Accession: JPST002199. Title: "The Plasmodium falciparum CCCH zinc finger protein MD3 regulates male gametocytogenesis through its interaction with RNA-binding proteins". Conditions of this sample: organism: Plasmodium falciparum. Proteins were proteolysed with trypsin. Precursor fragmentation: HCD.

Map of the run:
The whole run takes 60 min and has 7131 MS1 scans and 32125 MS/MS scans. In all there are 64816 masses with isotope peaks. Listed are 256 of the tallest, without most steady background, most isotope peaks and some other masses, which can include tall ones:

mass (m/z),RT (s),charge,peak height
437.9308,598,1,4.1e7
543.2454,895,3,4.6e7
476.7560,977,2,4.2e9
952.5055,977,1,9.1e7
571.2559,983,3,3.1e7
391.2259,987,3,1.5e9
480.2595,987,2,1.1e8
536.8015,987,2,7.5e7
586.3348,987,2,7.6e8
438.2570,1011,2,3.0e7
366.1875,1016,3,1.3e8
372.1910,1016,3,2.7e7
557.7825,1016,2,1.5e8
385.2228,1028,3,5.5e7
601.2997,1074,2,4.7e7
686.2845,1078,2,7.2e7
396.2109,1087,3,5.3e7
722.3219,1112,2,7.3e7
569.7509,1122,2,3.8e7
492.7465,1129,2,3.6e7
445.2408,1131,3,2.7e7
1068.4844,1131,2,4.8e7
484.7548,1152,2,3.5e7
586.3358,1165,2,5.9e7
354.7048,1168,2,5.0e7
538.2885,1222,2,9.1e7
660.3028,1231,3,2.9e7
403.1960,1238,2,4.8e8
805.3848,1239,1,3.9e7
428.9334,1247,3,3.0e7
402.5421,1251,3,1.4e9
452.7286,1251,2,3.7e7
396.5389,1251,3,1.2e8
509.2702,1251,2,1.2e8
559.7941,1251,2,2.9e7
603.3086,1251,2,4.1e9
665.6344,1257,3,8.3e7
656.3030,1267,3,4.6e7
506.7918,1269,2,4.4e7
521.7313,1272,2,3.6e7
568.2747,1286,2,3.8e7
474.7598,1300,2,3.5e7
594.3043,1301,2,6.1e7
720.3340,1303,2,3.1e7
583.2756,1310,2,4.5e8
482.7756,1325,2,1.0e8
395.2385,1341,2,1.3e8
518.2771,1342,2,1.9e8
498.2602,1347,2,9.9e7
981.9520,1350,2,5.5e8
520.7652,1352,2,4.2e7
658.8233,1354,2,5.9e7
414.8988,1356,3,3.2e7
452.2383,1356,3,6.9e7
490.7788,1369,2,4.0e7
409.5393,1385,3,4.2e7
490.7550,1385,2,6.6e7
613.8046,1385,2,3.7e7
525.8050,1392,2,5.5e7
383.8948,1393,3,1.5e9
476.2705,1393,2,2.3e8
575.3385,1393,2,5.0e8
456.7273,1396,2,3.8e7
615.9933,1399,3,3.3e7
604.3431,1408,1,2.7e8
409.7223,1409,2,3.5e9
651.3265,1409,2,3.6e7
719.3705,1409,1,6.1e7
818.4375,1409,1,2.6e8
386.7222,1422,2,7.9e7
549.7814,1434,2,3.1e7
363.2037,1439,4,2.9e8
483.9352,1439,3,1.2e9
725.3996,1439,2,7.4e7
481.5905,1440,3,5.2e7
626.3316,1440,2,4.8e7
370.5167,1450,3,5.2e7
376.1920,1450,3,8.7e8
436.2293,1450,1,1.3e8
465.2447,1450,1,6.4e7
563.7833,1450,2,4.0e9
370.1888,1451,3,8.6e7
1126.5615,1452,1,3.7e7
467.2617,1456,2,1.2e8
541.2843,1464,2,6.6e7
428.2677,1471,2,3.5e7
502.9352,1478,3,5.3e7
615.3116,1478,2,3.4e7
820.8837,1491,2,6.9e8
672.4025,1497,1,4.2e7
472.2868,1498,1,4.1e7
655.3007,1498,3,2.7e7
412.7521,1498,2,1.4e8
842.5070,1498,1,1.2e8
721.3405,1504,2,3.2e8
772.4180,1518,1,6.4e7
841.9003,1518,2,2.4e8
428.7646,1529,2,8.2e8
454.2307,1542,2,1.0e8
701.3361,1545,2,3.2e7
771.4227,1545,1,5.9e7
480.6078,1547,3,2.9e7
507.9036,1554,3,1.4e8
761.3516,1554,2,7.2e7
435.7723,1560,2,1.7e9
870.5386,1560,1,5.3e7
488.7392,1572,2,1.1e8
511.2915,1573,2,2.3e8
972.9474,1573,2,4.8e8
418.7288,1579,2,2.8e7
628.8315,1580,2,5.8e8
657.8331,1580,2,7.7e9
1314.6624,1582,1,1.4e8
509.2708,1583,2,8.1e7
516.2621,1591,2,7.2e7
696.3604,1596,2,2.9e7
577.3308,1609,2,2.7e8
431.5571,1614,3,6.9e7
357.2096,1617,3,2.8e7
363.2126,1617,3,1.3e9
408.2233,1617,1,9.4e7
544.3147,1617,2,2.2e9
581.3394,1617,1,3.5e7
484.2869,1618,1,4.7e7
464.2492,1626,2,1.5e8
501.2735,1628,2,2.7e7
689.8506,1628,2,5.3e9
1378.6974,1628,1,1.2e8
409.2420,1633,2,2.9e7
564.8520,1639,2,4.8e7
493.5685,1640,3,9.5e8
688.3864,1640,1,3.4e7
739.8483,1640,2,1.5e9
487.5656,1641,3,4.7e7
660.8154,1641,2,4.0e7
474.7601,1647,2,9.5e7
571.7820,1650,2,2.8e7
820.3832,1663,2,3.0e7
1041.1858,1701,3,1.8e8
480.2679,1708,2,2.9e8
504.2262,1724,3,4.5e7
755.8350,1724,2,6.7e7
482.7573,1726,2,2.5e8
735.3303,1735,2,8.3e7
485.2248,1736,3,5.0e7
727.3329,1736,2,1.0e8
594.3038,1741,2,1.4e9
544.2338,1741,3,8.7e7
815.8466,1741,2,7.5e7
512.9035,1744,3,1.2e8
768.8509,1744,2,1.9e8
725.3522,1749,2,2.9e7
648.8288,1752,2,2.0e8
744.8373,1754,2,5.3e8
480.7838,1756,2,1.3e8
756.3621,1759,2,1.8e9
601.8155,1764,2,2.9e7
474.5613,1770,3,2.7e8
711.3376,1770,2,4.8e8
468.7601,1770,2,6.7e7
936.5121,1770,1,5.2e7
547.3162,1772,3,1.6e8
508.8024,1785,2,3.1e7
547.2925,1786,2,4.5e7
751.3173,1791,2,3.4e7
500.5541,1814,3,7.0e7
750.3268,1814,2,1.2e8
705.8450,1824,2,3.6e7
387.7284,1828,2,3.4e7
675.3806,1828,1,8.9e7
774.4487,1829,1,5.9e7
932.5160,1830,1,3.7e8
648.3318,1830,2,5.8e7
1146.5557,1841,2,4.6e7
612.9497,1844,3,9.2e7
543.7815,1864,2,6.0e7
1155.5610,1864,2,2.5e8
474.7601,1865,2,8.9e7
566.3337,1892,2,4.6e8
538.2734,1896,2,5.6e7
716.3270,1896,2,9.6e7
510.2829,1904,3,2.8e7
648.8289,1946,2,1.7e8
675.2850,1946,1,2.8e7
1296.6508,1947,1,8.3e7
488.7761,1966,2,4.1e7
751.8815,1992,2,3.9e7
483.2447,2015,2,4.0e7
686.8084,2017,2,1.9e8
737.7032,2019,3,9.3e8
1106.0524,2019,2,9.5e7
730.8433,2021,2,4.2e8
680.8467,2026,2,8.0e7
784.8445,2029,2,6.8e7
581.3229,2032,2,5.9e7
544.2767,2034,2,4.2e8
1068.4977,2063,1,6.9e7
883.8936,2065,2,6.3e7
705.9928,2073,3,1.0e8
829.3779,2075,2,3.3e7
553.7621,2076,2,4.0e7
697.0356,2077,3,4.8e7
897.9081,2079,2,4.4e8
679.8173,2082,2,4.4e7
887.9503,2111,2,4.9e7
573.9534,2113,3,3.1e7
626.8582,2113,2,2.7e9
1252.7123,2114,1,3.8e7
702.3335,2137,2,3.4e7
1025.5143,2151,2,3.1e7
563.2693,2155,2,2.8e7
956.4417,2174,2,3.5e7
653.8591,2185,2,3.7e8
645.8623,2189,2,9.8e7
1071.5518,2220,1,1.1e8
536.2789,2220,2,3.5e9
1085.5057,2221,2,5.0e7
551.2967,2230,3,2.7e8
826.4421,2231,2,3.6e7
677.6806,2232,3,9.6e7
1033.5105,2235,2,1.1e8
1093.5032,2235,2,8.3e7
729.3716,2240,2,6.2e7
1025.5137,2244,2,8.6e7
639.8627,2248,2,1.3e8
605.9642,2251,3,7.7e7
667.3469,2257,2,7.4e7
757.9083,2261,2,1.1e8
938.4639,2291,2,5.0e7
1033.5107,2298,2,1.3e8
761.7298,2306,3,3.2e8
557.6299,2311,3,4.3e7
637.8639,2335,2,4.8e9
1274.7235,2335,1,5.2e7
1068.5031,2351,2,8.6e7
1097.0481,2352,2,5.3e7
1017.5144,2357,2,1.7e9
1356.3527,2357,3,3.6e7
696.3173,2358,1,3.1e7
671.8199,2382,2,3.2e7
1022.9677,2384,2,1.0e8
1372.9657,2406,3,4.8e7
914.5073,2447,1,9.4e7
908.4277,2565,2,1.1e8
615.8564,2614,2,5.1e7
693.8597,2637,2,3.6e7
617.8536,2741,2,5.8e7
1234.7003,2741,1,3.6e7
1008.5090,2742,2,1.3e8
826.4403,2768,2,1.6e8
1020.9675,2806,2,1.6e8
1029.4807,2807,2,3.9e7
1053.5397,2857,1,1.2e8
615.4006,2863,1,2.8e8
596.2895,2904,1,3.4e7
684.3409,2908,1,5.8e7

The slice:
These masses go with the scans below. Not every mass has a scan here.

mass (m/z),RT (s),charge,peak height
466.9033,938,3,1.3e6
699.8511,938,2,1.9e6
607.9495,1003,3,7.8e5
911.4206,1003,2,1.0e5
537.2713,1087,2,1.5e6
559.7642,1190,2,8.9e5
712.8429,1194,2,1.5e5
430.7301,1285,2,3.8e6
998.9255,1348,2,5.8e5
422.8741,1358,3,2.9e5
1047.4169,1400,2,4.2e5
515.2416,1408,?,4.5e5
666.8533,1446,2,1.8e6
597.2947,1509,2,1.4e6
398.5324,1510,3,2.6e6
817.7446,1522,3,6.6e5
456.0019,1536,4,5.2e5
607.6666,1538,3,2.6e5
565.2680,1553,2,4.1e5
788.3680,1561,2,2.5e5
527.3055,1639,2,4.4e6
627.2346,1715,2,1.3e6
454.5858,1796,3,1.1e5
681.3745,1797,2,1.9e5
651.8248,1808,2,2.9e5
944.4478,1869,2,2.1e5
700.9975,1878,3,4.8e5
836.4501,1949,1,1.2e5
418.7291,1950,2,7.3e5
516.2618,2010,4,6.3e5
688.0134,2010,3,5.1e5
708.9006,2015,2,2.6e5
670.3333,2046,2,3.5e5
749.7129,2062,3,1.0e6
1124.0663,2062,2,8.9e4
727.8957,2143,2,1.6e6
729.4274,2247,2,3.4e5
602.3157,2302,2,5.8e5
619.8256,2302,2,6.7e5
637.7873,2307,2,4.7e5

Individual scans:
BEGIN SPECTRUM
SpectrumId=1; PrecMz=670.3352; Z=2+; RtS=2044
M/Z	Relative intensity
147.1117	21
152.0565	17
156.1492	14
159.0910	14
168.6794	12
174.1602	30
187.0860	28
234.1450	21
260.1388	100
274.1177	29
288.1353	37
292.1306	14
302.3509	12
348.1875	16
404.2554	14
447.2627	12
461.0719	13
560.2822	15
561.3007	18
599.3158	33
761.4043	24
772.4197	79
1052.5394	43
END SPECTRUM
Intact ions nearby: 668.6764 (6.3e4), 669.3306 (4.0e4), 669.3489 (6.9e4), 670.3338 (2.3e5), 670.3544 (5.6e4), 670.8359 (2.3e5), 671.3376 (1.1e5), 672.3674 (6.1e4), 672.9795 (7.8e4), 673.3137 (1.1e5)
Match: TWGSFSLNVNSK 99%
Labelled peaks:
- y1, 147.11
- y2, 234.15
- y3, 348.19
- y4, 447.26
- y5, 561.30
- y10, 1052.54
- b2, 288.14
- a2, 260.14
- int(GSF-H2O), 274.12
- int(GSF), 292.13
- imm. W, 159.09

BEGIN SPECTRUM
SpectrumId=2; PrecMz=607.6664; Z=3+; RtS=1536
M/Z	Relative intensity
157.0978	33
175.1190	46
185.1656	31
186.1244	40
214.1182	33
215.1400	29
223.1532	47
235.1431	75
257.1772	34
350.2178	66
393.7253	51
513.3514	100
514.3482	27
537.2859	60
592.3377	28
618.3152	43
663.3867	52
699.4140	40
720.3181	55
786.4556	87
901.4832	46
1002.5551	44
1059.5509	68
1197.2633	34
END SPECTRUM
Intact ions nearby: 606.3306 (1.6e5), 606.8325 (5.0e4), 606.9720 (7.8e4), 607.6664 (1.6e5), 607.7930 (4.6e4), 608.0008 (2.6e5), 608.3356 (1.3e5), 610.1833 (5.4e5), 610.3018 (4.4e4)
Match: LVHIEAVGTDSGEPLKR 99%
Labelled peaks:
- y1, 175.12
- y4, 513.35
- y4++, 257.18
- y6, 699.41
- y7, 786.46
- y7++, 393.73
- y8, 901.48
- y10, 1059.55
- b3, 350.22
- b5, 592.34
- b6, 663.39
- b4-H2O++, 223.15
- a2, 185.17
- int(VG), 157.10

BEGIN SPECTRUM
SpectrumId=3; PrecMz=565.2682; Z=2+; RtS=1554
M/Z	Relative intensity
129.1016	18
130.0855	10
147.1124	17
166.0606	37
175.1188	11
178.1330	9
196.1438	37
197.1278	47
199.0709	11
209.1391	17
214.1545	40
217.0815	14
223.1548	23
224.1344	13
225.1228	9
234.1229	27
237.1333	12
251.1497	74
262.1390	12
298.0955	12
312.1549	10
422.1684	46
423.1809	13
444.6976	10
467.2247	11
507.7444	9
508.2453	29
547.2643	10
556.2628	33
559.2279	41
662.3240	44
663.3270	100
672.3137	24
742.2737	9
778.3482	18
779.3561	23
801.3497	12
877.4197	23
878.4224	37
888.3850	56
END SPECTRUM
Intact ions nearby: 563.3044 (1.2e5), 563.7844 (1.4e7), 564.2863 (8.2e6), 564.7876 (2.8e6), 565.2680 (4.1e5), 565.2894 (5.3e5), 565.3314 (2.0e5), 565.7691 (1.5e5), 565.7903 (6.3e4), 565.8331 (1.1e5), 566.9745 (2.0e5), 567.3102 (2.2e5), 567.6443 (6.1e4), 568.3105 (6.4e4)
Match: QLSELHC(+57.02)DK 99%
Labelled peaks:
- y1, 147.11
- y2, 262.14
- y3, 422.17
- y4, 559.23
- y5, 672.31
- y6, 801.35
- y7, 888.39
- y7++, 444.70
- y1-H2O, 129.10
- y1-NH3, 130.09
- b2-NH3, 225.12
- b3-NH3, 312.15
- a2, 214.15
- p-H2O++, 556.26
- int(SELH), 467.22

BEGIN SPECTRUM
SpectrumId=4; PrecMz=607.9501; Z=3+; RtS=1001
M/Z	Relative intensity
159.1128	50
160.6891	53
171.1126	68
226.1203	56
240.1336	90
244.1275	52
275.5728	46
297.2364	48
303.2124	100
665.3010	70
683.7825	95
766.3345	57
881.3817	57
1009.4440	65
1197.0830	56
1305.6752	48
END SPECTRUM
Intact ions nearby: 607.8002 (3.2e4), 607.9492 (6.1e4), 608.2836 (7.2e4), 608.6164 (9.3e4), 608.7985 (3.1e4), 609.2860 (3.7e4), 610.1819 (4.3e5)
Match: LGSVVNNEENTC(+57.02)SDKR 90%
Labelled peaks:
- y2, 303.21
- y5, 665.30
- y8, 1009.44
- y11++, 683.78
- b2, 171.11
- b3-H2O, 240.13
- int(DK), 244.13

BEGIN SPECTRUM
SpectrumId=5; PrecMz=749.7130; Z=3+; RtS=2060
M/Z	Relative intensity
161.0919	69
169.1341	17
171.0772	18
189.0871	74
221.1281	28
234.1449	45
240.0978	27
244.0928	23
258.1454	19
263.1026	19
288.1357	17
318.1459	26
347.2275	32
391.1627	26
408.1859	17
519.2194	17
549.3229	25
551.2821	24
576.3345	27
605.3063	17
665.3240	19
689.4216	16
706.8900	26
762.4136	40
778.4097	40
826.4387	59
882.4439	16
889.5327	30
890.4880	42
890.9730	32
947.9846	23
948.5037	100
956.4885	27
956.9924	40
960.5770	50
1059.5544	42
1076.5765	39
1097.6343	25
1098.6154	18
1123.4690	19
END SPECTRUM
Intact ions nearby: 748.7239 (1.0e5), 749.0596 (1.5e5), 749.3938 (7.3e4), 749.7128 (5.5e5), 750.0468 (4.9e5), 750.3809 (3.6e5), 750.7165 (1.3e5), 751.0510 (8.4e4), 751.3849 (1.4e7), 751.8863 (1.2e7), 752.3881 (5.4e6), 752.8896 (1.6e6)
Match: STFDQQQSDLHASLLTQLSK 99%
Labelled peaks:
- y2, 234.14
- y3, 347.23
- y5, 576.33
- y6, 689.42
- y8, 889.53
- y9, 960.58
- y10, 1097.63
- y10++, 549.32
- y13++, 706.89
- y17++, 956.49
- b2, 189.09
- y14-NH3++, 762.41
- y15-NH3++, 826.44
- y17-NH3++, 947.98
- b2-H2O, 171.08
- b3-H2O, 318.15
- a2, 161.09
- int(DQ), 244.09
- int(FD), 263.10
- int(FDQ), 391.16
- int(FDQQ), 519.22
- y17++ 13C, 956.99

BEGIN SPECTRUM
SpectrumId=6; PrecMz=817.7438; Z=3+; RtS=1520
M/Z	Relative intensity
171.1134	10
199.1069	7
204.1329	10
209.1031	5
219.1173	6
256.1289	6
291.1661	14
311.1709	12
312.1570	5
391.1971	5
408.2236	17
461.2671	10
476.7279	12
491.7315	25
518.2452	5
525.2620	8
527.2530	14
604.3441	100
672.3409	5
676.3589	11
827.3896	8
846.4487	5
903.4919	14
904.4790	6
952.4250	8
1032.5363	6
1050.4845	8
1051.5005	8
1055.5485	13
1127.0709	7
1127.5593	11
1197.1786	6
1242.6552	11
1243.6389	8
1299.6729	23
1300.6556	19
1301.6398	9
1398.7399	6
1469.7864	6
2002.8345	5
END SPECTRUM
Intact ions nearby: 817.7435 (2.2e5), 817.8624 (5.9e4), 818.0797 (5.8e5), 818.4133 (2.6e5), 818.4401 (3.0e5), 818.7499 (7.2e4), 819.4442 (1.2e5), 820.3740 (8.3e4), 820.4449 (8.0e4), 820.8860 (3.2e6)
Match: TPGSSSGASLHAVGPNQGGLSQGLSGK 90%
Labelled peaks:
- y2, 204.13
- y3, 291.17
- y5, 461.27
- y7, 676.36
- y10, 903.49
- y13, 1242.66
- y14, 1299.67
- y15, 1398.74
- y16, 1469.79
- y25++, 1127.07
- b2, 199.11
- b3, 256.13
- b11++, 491.73
- b12++, 527.25
- y12-H2O, 1127.56
- b10-H2O, 827.39
- b12-H2O++, 518.25
- a2, 171.11
- int(HA), 209.10

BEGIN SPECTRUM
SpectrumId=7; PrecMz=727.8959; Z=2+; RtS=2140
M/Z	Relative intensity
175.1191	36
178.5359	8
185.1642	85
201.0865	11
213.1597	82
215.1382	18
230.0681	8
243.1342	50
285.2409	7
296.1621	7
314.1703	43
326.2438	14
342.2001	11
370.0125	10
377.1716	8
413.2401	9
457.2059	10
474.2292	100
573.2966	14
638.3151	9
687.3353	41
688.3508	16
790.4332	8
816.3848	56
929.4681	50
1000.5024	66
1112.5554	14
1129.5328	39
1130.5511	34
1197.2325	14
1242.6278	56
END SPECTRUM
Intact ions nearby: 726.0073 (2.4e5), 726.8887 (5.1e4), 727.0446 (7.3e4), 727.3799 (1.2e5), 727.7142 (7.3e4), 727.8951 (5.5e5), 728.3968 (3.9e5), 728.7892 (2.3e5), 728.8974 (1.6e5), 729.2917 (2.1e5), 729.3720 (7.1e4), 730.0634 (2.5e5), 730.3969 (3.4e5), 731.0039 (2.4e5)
Match: LVLEALENVPSDR 99%
Labelled peaks:
- y1, 175.12
- y3, 377.17
- y4, 474.23
- y5, 573.30
- y6, 687.34
- y7, 816.38
- y8, 929.47
- y9, 1000.50
- y10, 1129.53
- y11, 1242.63
- b2, 213.16
- b3, 326.24
- y4-NH3, 457.21
- a2, 185.16
- int(EA), 201.09
- int(LE-CO), 215.14
- int(LE), 243.13
- int(LEA-H2O), 296.16
- int(LEA), 314.17
- int(VLE), 342.20
- int(VLEA), 413.24

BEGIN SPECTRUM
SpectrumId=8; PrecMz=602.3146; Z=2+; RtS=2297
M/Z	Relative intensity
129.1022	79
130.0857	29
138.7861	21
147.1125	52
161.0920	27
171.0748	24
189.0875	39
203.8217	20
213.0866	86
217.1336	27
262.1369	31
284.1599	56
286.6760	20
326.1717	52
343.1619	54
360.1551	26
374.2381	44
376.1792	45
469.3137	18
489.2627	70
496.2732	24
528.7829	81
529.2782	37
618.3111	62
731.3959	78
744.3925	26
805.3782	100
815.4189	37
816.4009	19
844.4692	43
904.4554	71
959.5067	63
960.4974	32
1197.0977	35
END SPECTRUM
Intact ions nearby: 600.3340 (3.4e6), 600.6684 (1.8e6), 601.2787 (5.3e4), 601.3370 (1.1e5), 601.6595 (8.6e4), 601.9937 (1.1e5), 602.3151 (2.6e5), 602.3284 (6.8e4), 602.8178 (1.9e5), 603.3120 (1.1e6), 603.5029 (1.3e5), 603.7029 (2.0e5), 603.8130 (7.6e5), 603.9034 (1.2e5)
Match: FPDILEINDK 99%
Labelled peaks:
- y1, 147.11
- y2, 262.14
- y3, 376.18
- y4, 489.26
- y5, 618.31
- y6, 731.40
- y7, 844.47
- y8, 959.51
- y9++, 528.78
- b3, 360.16
- y1-H2O, 129.10
- y1-NH3, 130.09
- a2, 217.13
- int(PDI), 326.17
- int(IND), 343.16

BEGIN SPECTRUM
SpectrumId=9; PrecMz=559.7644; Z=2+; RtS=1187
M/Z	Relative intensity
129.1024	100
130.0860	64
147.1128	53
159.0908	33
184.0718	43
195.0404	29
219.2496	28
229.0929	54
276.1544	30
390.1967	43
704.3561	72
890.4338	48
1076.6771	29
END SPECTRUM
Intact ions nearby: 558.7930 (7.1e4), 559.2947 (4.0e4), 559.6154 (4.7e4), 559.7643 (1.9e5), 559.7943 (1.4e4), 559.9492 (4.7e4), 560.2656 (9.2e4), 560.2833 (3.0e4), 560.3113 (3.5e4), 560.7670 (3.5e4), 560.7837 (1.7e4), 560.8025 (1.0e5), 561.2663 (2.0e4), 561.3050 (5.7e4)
Match: NNWNSINEK 99%
Labelled peaks:
- y1, 147.11
- y2, 276.15
- y3, 390.20
- y6, 704.36
- y7, 890.43
- b2, 229.09
- y1-H2O, 129.10
- y1-NH3, 130.09
- imm. W, 159.09

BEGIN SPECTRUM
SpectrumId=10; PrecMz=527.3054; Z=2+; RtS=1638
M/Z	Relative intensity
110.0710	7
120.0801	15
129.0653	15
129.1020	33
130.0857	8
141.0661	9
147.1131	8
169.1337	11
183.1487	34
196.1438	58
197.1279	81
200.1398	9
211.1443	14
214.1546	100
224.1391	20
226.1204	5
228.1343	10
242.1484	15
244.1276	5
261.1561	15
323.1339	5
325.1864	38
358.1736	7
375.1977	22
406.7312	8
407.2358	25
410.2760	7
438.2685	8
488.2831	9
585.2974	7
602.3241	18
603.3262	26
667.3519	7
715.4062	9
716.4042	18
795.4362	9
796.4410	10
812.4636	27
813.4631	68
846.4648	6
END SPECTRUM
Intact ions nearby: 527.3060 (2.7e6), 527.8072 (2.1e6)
Match: QLPLNINNK 99%
Labelled peaks:
- y1, 147.11
- y2, 261.16
- y3, 375.20
- y4, 488.28
- y5, 602.32
- y6, 715.41
- y7, 812.46
- y7++, 406.73
- b2, 242.15
- y1-H2O, 129.10
- y1-NH3, 130.09
- y2-NH3, 244.13
- y3-NH3, 358.17
- y5-NH3, 585.30
- y7-NH3, 795.44
- b2-H2O, 224.14
- a2, 214.15
- int(PLN), 325.19
- int(LPLN), 438.27

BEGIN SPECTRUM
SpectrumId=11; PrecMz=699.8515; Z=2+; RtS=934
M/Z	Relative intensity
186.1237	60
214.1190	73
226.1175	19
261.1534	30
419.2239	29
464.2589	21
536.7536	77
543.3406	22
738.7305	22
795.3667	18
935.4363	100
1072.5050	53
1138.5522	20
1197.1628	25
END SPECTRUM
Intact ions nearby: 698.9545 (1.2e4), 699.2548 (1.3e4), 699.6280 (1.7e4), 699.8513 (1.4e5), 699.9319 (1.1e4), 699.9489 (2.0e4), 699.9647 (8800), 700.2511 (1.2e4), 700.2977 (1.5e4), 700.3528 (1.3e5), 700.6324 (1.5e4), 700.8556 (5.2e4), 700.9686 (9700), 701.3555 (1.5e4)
Match: NVIHGSDSVASANK 90%
Labelled peaks:
- y2, 261.15
- y4, 419.22
- y10, 935.44
- y11, 1072.51
- y11++, 536.75
- b2, 214.12
- b4, 464.26
- b12, 1138.55
- a2, 186.12

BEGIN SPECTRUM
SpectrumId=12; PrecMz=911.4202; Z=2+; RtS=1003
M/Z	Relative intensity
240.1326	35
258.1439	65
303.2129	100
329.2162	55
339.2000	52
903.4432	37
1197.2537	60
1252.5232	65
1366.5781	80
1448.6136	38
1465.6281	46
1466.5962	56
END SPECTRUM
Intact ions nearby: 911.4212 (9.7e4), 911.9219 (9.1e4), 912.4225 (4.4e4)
Match: LGSVVNNEENTC(+57.02)SDKR 90%
Labelled peaks:
- y2, 303.21
- y10, 1252.52
- y12, 1465.63
- b3, 258.14
- y12-NH3, 1448.61
- b3-H2O, 240.13
- b4-H2O, 339.20

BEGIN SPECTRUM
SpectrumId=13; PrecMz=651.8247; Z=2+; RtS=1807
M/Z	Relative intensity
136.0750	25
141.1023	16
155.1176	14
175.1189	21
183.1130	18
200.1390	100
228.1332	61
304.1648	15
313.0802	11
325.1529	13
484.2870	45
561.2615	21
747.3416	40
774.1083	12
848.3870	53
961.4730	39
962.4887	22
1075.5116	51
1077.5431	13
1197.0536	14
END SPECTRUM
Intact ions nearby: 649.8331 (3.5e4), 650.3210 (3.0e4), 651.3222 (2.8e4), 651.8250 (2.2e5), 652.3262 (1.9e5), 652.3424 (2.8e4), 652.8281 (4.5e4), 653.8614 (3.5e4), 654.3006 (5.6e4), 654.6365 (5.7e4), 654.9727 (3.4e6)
Match: NLNLTWQEER 99%
Labelled peaks:
- y1, 175.12
- y2, 304.16
- y4, 561.26
- y5, 747.34
- y6, 848.39
- y7, 961.47
- y8, 1075.51
- b2, 228.13
- b3-NH3, 325.15
- a2, 200.14

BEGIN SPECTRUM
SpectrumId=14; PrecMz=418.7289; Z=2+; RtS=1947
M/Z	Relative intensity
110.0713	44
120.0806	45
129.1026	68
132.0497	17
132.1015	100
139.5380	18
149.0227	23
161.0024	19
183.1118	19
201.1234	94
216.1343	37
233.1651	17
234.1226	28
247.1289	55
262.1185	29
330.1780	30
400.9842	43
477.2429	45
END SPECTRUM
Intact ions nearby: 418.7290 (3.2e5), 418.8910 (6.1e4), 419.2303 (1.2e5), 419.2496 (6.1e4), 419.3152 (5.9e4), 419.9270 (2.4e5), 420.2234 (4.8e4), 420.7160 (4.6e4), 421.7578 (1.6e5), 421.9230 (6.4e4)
Match: SKNFIDI 99%
Labelled peaks:
- y1, 132.10
- y2, 247.13
- b2, 216.13
- b3, 330.18
- b4, 477.24
- int(NF-CO), 234.12
- int(NF), 262.12
- imm. F, 120.08

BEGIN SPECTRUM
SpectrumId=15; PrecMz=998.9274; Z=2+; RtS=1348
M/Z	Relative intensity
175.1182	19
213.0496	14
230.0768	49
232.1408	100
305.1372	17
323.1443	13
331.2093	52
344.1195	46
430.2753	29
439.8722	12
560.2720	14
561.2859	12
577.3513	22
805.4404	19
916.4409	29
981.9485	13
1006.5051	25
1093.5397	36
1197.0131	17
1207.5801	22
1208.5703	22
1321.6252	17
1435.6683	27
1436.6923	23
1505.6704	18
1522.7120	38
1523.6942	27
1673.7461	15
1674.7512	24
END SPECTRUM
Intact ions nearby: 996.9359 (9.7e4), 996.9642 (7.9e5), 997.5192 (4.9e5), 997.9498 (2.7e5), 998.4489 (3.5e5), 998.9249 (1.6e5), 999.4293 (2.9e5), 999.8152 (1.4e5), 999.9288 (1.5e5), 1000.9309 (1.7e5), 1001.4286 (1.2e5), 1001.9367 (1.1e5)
Match: NDNMSNNNSSNNNFVVGR 99%
Labelled peaks:
- y1, 175.12
- y2, 232.14
- y3, 331.21
- y4, 430.28
- y5, 577.35
- y7, 805.44
- y9, 1006.51
- y10, 1093.54
- y11, 1207.58
- y12, 1321.63
- y13, 1435.67
- y14, 1522.71
- b2, 230.08
- b3, 344.12
- y14-NH3, 1505.67
- b2-NH3, 213.05

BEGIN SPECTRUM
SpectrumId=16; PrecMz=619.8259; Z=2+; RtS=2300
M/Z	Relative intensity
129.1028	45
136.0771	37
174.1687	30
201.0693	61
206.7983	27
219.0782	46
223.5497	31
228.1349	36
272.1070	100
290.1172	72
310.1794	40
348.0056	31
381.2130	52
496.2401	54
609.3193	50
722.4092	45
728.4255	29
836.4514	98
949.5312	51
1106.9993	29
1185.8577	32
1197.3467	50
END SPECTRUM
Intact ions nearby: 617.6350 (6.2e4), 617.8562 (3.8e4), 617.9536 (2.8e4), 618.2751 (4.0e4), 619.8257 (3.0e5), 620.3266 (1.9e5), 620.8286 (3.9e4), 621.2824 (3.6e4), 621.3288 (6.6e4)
Match: MSALNLIDAYK 99%
Labelled peaks:
- y2, 310.18
- y3, 381.21
- y4, 496.24
- y5, 609.32
- y6, 722.41
- y7, 836.45
- y8, 949.53
- b2, 219.08
- b3, 290.12
- y1-H2O, 129.10
- b2-H2O, 201.07
- b3-H2O, 272.11
- int(LN), 228.13
- imm. Y, 136.08

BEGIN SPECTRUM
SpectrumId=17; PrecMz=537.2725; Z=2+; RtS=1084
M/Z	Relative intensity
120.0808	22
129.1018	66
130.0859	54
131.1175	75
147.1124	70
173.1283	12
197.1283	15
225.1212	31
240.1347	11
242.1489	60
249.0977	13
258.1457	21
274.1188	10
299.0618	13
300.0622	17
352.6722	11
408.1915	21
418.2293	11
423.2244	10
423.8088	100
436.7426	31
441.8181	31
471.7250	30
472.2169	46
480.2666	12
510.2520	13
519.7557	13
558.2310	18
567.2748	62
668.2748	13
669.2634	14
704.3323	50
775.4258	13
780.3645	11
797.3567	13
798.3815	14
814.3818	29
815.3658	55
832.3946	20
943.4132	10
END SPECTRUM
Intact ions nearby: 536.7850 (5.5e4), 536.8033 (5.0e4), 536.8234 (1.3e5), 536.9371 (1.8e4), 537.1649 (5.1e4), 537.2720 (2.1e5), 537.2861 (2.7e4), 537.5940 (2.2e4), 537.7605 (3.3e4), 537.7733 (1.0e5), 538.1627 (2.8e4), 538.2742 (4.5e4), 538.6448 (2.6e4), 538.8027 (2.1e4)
Match: LQQHGSFEK 99%
Labelled peaks:
- y1, 147.11
- y3, 423.22
- y4, 510.25
- y5, 567.27
- y6, 704.33
- y6++, 352.67
- y7, 832.39
- b2, 242.15
- b7, 798.38
- y1-H2O, 129.10
- y1-NH3, 130.09
- y2-H2O, 258.15
- y7-H2O, 814.38
- y7-NH3, 815.37
- y7-NH3++, 408.19
- y8-NH3, 943.41
- y8-H2O++, 471.73
- y8-NH3++, 472.22
- b2-NH3, 225.12
- b7-H2O, 780.36
- imm. F, 120.08

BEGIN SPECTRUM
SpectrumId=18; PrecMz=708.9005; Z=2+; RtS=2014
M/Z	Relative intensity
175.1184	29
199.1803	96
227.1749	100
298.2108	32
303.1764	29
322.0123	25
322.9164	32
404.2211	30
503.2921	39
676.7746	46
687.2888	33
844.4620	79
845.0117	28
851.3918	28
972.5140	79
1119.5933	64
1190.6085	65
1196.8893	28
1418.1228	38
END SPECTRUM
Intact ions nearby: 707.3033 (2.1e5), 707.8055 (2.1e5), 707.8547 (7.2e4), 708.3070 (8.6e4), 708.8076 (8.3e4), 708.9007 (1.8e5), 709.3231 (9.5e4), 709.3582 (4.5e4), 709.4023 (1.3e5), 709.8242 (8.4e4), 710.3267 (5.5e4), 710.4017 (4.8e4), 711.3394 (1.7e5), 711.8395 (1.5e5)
Match: LLAFQNNIVTQR 99%
Labelled peaks:
- y1, 175.12
- y2, 303.18
- y3, 404.22
- y4, 503.29
- y7, 844.46
- y8, 972.51
- y9, 1119.59
- y10, 1190.61
- b2, 227.17
- b3, 298.21
- a2, 199.18

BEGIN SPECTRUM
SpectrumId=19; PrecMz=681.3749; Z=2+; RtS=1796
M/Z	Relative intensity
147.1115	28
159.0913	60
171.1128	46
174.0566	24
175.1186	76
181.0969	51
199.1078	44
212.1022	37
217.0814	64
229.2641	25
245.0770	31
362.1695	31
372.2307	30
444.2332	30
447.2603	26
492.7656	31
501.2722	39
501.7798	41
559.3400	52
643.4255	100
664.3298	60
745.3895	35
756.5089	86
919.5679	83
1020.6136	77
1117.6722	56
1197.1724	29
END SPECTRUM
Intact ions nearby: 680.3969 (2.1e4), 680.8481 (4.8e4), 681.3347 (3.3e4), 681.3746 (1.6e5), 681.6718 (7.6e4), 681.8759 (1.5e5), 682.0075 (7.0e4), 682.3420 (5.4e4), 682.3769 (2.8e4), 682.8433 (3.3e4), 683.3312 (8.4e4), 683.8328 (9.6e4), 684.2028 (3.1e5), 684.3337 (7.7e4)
Match: DEPTYILNIKR 99%
Labelled peaks:
- y1, 175.12
- y5, 643.43
- y6, 756.51
- y7, 919.57
- y8, 1020.61
- y9, 1117.67
- y9++, 559.34
- b2, 245.08
- a2, 217.08
- int(PT-CO), 171.11
- int(PT-H2O), 181.10
- int(PT), 199.11
- int(PTY), 362.17

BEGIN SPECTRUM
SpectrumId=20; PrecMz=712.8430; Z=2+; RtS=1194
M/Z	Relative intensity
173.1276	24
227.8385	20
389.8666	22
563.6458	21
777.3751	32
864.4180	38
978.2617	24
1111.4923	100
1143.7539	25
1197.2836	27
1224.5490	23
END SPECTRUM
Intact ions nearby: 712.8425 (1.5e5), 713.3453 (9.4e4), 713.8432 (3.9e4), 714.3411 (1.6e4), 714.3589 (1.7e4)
Match: VTISC(+57.02)SGSSSNIGR 90%
Labelled peaks:
- y8, 777.38
- y9, 864.42
- y11, 1111.49
- y12, 1224.55
- a2, 173.13

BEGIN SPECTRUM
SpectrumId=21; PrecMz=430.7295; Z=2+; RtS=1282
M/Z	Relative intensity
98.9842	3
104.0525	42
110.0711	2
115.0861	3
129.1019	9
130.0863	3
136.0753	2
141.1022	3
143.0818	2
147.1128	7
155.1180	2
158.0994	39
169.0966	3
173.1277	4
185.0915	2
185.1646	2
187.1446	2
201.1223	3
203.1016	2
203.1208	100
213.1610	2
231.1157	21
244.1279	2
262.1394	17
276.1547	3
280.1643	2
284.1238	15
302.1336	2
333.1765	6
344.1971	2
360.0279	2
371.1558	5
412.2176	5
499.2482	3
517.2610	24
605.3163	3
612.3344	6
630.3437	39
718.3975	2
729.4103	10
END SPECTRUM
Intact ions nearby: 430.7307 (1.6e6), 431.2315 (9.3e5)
Match: MVLSPADK 99%
Labelled peaks:
- y1, 147.11
- y2, 262.14
- y3, 333.18
- y5, 517.26
- y6, 630.34
- y7, 729.41
- b2, 231.12
- b3, 344.20
- y1-H2O, 129.10
- y1-NH3, 130.09
- y2-H2O, 244.13
- y4-H2O, 412.22
- y5-H2O, 499.25
- y6-H2O, 612.33
- a2, 203.12
- int(PA-CO), 141.10
- int(PA), 169.10
- int(LS-CO), 173.13
- int(SP), 185.09
- int(VL-CO), 185.16
- int(LS), 201.12
- int(VL), 213.16
- int(PAD), 284.12
- int(SPAD), 371.16
- imm. M, 104.05

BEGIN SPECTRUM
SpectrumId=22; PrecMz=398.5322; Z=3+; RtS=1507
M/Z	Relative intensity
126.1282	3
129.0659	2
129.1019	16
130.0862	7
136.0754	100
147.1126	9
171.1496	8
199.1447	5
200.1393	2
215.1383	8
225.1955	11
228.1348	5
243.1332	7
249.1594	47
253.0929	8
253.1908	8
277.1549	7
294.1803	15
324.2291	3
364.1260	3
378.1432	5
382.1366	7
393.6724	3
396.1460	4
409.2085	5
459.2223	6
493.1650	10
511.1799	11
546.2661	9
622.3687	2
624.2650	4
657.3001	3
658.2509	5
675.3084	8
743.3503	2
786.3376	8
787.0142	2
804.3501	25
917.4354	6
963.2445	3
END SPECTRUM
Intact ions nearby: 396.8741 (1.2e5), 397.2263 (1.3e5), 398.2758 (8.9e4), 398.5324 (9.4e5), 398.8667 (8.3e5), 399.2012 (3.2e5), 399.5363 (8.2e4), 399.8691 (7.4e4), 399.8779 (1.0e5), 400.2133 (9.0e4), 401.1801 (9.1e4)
Match: LYIEEHDFK 99%
Labelled peaks:
- y1, 147.11
- y2, 294.18
- y3, 409.21
- y4, 546.27
- y5, 675.31
- y6, 804.35
- y7, 917.44
- y7++, 459.22
- b2, 277.15
- y1-H2O, 129.10
- y1-NH3, 130.09
- y5-H2O, 657.30
- y6-H2O, 786.34
- y6-H2O++, 393.67
- a2, 249.16
- int(IE-CO), 215.14
- int(IE), 243.13
- int(HD), 253.09
- int(EHD-H2O), 364.13
- int(EHD), 382.14
- int(EEHD), 511.18
- imm. Y, 136.08

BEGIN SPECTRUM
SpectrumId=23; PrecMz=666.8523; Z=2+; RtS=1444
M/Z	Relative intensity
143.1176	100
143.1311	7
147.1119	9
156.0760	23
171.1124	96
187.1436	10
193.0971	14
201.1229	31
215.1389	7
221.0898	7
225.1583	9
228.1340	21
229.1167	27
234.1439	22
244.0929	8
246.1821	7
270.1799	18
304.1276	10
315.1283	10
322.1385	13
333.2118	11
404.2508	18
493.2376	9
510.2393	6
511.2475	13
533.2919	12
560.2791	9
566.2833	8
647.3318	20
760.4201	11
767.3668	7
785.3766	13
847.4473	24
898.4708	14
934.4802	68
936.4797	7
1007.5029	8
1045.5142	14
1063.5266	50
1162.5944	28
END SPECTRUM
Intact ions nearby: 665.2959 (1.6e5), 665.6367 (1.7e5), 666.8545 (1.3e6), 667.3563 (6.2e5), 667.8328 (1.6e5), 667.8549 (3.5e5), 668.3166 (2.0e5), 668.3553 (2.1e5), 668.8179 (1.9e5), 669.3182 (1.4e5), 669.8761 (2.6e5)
Match: AVVESSLNEAVSK 99%
Labelled peaks:
- y1, 147.11
- y2, 234.14
- y3, 333.21
- y4, 404.25
- y5, 533.29
- y6, 647.33
- y7, 760.42
- y8, 847.45
- y9, 934.48
- y10, 1063.53
- y11, 1162.59
- b2, 171.11
- b3, 270.18
- y10-H2O, 1045.51
- a2, 143.12
- int(SL), 201.12
- int(LN), 228.13
- int(VE), 229.12
- int(NE), 244.09
- int(NEA), 315.13

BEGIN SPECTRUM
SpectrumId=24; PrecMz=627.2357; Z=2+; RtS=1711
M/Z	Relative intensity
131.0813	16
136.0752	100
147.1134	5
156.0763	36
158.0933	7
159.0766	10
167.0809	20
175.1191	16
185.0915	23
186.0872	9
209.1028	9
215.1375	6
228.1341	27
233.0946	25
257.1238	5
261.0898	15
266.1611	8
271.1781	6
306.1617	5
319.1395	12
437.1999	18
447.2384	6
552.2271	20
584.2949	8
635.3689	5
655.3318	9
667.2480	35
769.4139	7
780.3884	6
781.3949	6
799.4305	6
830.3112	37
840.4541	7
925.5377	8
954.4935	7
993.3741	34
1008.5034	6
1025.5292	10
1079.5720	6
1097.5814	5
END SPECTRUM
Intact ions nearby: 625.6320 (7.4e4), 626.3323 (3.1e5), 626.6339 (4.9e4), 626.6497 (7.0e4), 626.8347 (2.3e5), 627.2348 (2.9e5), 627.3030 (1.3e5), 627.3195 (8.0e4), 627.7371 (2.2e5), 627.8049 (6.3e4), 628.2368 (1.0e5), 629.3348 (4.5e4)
Match: EMYYDDMMR 99%
Labelled peaks:
- y1, 175.12
- y2, 306.16
- y3, 437.20
- y4, 552.23
- y5, 667.25
- y6, 830.31
- y7, 993.37
- b2, 261.09
- y1-NH3, 158.09
- a2, 233.09
- imm. Y, 136.08

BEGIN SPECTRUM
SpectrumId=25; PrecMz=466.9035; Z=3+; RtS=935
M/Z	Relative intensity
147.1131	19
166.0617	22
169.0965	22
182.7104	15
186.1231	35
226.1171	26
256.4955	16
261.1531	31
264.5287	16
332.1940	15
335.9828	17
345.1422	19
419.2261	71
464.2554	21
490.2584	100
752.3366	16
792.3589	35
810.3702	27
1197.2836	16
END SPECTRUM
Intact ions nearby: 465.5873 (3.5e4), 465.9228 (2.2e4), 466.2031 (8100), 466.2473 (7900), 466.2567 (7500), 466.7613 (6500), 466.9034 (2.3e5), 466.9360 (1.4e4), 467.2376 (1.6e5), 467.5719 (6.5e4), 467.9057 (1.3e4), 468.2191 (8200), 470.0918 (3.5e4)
Same neutral mass as scan 11, in a different charge state and at about the same time. Recurring here: scan 11's b4, y2 and y4.
Match: NVIHGSDSVASANK 99%
Labelled peaks:
- y1, 147.11
- y2, 261.15
- y3, 332.19
- y4, 419.23
- y5, 490.26
- b4, 464.26
- b8, 810.37
- b8-H2O, 792.36
- a2, 186.12

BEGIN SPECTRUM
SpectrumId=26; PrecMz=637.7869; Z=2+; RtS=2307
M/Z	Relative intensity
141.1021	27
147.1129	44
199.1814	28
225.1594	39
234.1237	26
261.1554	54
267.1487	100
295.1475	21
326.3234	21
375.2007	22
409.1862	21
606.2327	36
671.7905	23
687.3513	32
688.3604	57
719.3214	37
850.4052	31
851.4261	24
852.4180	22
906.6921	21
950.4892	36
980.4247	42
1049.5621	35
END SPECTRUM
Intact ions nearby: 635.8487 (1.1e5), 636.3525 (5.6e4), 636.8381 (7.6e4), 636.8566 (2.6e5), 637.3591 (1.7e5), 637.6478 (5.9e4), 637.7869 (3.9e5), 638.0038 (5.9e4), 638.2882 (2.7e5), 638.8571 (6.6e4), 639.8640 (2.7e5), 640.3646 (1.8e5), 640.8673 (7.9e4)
Match: FFNFLDDDNK 99%
Labelled peaks:
- y1, 147.11
- y2, 261.16
- y5, 606.23
- y6, 719.32
- y8, 980.42
- b2, 295.15
- b3, 409.19
- a2, 267.15
- int(NFL), 375.20

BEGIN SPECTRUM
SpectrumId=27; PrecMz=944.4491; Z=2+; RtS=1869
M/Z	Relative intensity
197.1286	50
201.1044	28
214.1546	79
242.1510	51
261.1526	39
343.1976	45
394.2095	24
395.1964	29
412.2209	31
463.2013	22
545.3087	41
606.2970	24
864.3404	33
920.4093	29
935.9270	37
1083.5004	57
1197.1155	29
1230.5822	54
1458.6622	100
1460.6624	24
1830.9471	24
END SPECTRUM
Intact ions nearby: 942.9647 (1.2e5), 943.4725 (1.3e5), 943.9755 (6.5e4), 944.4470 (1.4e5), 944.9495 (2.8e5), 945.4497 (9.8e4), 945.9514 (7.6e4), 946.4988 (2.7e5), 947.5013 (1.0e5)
Match: QLTSPMFSSNSYGNINK 90%
Labelled peaks:
- y2, 261.15
- y5, 545.31
- y10, 1083.50
- y11, 1230.58
- y13, 1458.66
- b2, 242.15
- b3, 343.20
- b4-H2O, 412.22
- a2, 214.15
- p-NH3++, 935.93
- int(SPMF), 463.20

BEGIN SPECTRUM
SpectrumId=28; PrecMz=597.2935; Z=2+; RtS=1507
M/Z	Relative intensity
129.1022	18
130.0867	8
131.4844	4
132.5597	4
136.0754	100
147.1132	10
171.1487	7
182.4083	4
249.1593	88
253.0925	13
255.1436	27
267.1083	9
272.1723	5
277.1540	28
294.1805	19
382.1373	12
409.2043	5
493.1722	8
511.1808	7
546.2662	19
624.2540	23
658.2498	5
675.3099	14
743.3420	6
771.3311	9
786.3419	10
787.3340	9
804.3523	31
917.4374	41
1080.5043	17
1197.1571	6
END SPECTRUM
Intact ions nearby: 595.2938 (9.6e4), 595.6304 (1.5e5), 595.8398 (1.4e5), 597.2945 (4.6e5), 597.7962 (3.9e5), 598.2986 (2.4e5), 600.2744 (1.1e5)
Same neutral mass as scan 22, in a different charge state and at about the same time. Recurring here: scan 22's b2, y1, y2, y3, y4, y5, y6 and y7.
Match: LYIEEHDFK 99%
Labelled peaks:
- y1, 147.11
- y2, 294.18
- y3, 409.20
- y4, 546.27
- y5, 675.31
- y6, 804.35
- y7, 917.44
- y8, 1080.50
- b2, 277.15
- y1-H2O, 129.10
- y1-NH3, 130.09
- y6-H2O, 786.34
- y6-NH3, 787.33
- a2, 249.16
- int(HD), 253.09
- int(EH), 267.11
- int(EHD), 382.14
- int(EEHD), 511.18
- imm. Y, 136.08

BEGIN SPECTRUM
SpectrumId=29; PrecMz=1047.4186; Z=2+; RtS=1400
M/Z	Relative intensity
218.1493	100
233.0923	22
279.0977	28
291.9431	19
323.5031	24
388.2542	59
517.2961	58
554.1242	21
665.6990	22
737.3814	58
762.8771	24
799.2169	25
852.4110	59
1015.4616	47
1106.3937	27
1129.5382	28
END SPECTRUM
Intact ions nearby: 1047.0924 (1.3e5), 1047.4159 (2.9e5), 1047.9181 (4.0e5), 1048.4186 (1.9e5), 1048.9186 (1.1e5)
Match: YDNDNDNNNYDGYEGIAK 90%
Labelled peaks:
- y2, 218.15
- y4, 388.25
- y5, 517.30
- y7, 737.38
- y8, 852.41
- y9, 1015.46
- b2, 279.10

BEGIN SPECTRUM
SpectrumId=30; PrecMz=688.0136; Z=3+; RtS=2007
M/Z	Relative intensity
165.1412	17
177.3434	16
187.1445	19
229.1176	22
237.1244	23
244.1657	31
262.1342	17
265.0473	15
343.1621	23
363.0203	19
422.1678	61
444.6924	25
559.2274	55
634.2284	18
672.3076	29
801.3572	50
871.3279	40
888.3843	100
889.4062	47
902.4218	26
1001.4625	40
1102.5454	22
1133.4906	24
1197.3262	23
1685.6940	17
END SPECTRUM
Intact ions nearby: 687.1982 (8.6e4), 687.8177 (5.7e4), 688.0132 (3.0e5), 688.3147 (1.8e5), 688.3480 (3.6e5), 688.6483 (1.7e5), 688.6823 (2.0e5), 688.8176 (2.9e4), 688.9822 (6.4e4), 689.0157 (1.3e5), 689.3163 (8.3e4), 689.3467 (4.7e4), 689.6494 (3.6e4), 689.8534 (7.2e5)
Match: LDNLKGTFATLSELHC(+57.02)DK 90%
Labelled peaks:
- y3, 422.17
- y4, 559.23
- y5, 672.31
- y6, 801.36
- y7, 888.38
- y7++, 444.69
- y8, 1001.46
- b2, 229.12
- b3, 343.16

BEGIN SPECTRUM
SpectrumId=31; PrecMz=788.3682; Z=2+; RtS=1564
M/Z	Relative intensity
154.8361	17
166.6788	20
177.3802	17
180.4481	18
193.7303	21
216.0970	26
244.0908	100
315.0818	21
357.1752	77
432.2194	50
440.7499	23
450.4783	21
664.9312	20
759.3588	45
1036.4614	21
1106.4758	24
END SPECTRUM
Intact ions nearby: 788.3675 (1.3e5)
Match: NELIMDTPTEGNNK 90%
Labelled peaks:
- y4, 432.22
- y7, 759.36
- y10, 1106.48
- b2, 244.09
- b3, 357.18
- a2, 216.10

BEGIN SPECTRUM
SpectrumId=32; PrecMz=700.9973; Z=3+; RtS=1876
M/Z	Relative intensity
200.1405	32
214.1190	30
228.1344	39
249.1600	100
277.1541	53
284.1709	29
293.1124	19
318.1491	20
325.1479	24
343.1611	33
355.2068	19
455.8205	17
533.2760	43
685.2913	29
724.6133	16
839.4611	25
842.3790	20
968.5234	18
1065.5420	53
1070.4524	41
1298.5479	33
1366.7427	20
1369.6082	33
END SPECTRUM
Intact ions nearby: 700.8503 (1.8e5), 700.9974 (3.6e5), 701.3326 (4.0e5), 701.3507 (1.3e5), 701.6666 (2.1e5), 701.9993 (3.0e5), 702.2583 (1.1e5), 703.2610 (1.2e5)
Match: IYEVNLADLNNDEDQAHK 90%
Labelled peaks:
- y2, 284.17
- y3, 355.21
- y7, 842.38
- y9, 1070.45
- y11, 1298.55
- y12, 1369.61
- y12++, 685.29
- b2, 277.15
- a2, 249.16
- int(NL-CO), 200.14
- int(VN), 214.12
- int(NL), 228.13
- int(YE), 293.11
- int(EVN-H2O), 325.15
- int(EVN), 343.16

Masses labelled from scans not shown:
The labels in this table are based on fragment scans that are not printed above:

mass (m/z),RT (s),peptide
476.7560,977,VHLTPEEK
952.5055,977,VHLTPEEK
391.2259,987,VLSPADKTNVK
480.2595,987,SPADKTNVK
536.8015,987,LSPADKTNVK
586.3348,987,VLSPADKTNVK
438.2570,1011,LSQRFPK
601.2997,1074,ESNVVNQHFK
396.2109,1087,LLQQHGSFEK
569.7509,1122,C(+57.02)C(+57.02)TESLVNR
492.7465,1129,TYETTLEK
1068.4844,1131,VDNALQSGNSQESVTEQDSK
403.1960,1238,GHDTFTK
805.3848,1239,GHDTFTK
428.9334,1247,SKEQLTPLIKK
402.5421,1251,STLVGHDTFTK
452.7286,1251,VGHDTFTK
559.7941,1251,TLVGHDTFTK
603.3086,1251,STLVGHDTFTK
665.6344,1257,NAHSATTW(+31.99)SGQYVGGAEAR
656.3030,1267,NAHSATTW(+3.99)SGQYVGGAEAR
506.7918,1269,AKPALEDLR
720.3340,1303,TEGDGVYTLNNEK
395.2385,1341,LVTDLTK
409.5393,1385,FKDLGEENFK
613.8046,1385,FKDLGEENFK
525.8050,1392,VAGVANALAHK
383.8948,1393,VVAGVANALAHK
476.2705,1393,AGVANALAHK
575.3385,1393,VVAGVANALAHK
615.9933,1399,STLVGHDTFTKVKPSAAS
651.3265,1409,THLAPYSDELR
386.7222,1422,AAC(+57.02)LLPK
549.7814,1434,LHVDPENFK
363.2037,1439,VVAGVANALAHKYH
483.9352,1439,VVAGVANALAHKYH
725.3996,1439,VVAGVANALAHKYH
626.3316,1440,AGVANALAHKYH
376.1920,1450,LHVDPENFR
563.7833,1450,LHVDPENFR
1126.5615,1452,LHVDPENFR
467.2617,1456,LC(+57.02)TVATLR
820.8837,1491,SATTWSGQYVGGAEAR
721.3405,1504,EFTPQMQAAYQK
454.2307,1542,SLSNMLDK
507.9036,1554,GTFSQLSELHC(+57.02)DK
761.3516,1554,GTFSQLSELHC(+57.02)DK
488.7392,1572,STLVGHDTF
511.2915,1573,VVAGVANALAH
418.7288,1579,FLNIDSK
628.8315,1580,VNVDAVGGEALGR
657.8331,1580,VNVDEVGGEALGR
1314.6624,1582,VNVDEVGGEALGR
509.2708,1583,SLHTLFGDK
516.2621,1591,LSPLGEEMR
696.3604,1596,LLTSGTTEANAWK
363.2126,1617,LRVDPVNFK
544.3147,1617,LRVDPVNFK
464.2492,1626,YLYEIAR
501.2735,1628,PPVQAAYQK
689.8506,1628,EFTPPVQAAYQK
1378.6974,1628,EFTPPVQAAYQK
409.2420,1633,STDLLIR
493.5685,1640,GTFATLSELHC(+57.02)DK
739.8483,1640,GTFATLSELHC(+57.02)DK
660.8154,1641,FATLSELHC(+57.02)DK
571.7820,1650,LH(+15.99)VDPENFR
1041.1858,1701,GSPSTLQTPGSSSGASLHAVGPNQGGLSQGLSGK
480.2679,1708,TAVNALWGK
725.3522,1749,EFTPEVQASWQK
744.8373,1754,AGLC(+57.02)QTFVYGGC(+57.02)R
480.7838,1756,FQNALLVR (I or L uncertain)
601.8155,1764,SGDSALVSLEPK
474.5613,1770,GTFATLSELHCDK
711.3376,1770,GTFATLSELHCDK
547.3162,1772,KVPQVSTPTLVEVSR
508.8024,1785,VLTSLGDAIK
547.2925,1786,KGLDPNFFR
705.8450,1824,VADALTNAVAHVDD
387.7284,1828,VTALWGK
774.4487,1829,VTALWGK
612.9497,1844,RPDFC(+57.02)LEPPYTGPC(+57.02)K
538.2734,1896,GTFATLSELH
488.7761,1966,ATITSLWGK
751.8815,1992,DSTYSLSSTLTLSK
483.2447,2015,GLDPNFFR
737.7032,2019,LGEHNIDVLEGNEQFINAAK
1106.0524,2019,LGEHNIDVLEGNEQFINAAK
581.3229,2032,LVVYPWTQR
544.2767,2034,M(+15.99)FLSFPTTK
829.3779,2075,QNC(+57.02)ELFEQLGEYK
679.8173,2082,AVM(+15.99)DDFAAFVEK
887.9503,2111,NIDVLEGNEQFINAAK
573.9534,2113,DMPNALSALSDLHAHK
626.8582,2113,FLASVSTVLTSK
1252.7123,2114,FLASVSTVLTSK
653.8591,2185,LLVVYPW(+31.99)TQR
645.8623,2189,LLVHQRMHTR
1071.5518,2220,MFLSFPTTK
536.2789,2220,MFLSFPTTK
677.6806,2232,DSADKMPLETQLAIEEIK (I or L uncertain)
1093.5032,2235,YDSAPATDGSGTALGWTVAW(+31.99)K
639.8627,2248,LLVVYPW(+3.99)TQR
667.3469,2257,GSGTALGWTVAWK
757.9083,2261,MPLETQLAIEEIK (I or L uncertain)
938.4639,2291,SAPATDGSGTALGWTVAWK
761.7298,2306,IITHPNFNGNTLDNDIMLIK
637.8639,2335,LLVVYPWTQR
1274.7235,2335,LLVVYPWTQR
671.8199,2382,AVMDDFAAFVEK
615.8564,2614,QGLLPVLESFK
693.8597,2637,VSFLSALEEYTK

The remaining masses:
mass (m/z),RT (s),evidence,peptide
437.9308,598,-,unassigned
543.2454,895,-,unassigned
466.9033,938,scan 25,NVIHGSDSVASANK
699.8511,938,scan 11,NVIHGSDSVASANK
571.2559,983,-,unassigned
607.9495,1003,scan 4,LGSVVNNEENTC(+57.02)SDKR
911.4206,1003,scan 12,LGSVVNNEENTC(+57.02)SDKR
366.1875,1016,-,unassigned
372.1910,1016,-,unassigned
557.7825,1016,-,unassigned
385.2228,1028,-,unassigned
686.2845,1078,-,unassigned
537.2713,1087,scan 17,LQQHGSFEK
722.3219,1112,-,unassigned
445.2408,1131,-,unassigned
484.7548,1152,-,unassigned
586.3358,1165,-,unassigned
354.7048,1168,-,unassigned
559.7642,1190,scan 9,NNWNSINEK
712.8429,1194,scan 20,VTISC(+57.02)SGSSSNIGR
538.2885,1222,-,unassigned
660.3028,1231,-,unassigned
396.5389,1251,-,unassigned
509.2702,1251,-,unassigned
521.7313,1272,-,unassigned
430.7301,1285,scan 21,MVLSPADK
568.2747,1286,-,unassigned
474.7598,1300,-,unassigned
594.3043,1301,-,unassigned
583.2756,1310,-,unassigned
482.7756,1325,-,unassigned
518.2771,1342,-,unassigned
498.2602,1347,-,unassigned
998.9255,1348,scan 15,NDNMSNNNSSNNNFVVGR
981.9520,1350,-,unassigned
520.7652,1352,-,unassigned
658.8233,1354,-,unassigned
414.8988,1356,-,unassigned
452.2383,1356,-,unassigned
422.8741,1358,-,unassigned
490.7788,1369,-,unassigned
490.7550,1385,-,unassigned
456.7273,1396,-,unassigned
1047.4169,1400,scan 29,YDNDNDNNNYDGYEGIAK
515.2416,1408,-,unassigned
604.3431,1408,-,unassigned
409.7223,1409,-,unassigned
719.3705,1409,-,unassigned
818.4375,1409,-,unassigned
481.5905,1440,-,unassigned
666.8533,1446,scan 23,AVVESSLNEAVSK
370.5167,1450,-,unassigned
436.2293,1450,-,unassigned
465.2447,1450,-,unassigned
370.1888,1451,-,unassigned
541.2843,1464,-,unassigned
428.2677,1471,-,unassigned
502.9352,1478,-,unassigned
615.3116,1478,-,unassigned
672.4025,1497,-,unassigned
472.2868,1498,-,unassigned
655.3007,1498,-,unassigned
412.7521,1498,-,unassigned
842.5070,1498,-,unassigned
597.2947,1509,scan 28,LYIEEHDFK
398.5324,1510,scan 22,LYIEEHDFK
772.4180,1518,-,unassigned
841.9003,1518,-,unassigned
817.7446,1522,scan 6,TPGSSSGASLHAVGPNQGGLSQGLSGK
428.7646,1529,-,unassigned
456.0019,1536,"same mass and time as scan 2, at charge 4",LVHIEAVGTDSGEPLKR
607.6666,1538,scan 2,LVHIEAVGTDSGEPLKR
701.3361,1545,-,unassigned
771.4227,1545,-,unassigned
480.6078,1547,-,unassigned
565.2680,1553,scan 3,QLSELHC(+57.02)DK
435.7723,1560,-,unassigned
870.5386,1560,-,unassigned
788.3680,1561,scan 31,NELIMDTPTEGNNK
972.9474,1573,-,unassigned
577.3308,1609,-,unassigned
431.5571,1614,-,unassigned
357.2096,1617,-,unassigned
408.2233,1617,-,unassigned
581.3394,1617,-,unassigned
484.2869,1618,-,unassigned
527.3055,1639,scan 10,QLPLNINNK
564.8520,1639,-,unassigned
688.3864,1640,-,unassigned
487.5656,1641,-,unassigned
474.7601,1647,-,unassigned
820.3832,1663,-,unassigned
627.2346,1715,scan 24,EMYYDDMMR
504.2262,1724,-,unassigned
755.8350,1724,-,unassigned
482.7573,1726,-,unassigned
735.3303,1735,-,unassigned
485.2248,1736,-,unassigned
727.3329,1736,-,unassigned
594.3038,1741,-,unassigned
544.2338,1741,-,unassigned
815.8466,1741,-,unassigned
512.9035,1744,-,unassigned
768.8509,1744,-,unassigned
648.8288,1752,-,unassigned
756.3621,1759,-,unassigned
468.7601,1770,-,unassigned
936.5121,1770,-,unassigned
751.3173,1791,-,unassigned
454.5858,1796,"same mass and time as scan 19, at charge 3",DEPTYILNIKR
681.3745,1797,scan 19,DEPTYILNIKR
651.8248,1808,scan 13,NLNLTWQEER
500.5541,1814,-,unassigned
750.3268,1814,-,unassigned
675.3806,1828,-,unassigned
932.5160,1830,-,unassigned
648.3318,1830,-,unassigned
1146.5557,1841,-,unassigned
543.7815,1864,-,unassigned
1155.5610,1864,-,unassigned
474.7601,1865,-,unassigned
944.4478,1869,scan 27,QLTSPMFSSNSYGNINK
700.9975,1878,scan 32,IYEVNLADLNNDEDQAHK
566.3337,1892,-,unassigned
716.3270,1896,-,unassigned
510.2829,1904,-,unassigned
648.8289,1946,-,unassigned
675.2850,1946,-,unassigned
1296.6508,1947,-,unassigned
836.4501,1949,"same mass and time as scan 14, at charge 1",SKNFIDI
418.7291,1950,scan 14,SKNFIDI
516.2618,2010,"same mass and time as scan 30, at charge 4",LDNLKGTFATLSELHC(+57.02)DK
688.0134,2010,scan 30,LDNLKGTFATLSELHC(+57.02)DK
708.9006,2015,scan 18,LLAFQNNIVTQR
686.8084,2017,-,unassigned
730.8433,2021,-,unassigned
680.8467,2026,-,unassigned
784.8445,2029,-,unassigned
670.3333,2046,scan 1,TWGSFSLNVNSK
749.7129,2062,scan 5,STFDQQQSDLHASLLTQLSK
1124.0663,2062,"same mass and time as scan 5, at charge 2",STFDQQQSDLHASLLTQLSK
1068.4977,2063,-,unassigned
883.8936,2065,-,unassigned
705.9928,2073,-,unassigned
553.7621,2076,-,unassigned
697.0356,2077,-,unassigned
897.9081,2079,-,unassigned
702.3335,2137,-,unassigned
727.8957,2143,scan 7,LVLEALENVPSDR
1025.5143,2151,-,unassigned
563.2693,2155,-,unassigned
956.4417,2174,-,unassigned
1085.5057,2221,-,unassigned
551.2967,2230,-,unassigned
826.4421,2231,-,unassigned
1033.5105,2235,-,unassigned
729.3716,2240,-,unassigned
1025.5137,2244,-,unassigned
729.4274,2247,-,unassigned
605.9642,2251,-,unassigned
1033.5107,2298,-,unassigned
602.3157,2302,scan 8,FPDILEINDK
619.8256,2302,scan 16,MSALNLIDAYK
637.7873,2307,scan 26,FFNFLDDDNK
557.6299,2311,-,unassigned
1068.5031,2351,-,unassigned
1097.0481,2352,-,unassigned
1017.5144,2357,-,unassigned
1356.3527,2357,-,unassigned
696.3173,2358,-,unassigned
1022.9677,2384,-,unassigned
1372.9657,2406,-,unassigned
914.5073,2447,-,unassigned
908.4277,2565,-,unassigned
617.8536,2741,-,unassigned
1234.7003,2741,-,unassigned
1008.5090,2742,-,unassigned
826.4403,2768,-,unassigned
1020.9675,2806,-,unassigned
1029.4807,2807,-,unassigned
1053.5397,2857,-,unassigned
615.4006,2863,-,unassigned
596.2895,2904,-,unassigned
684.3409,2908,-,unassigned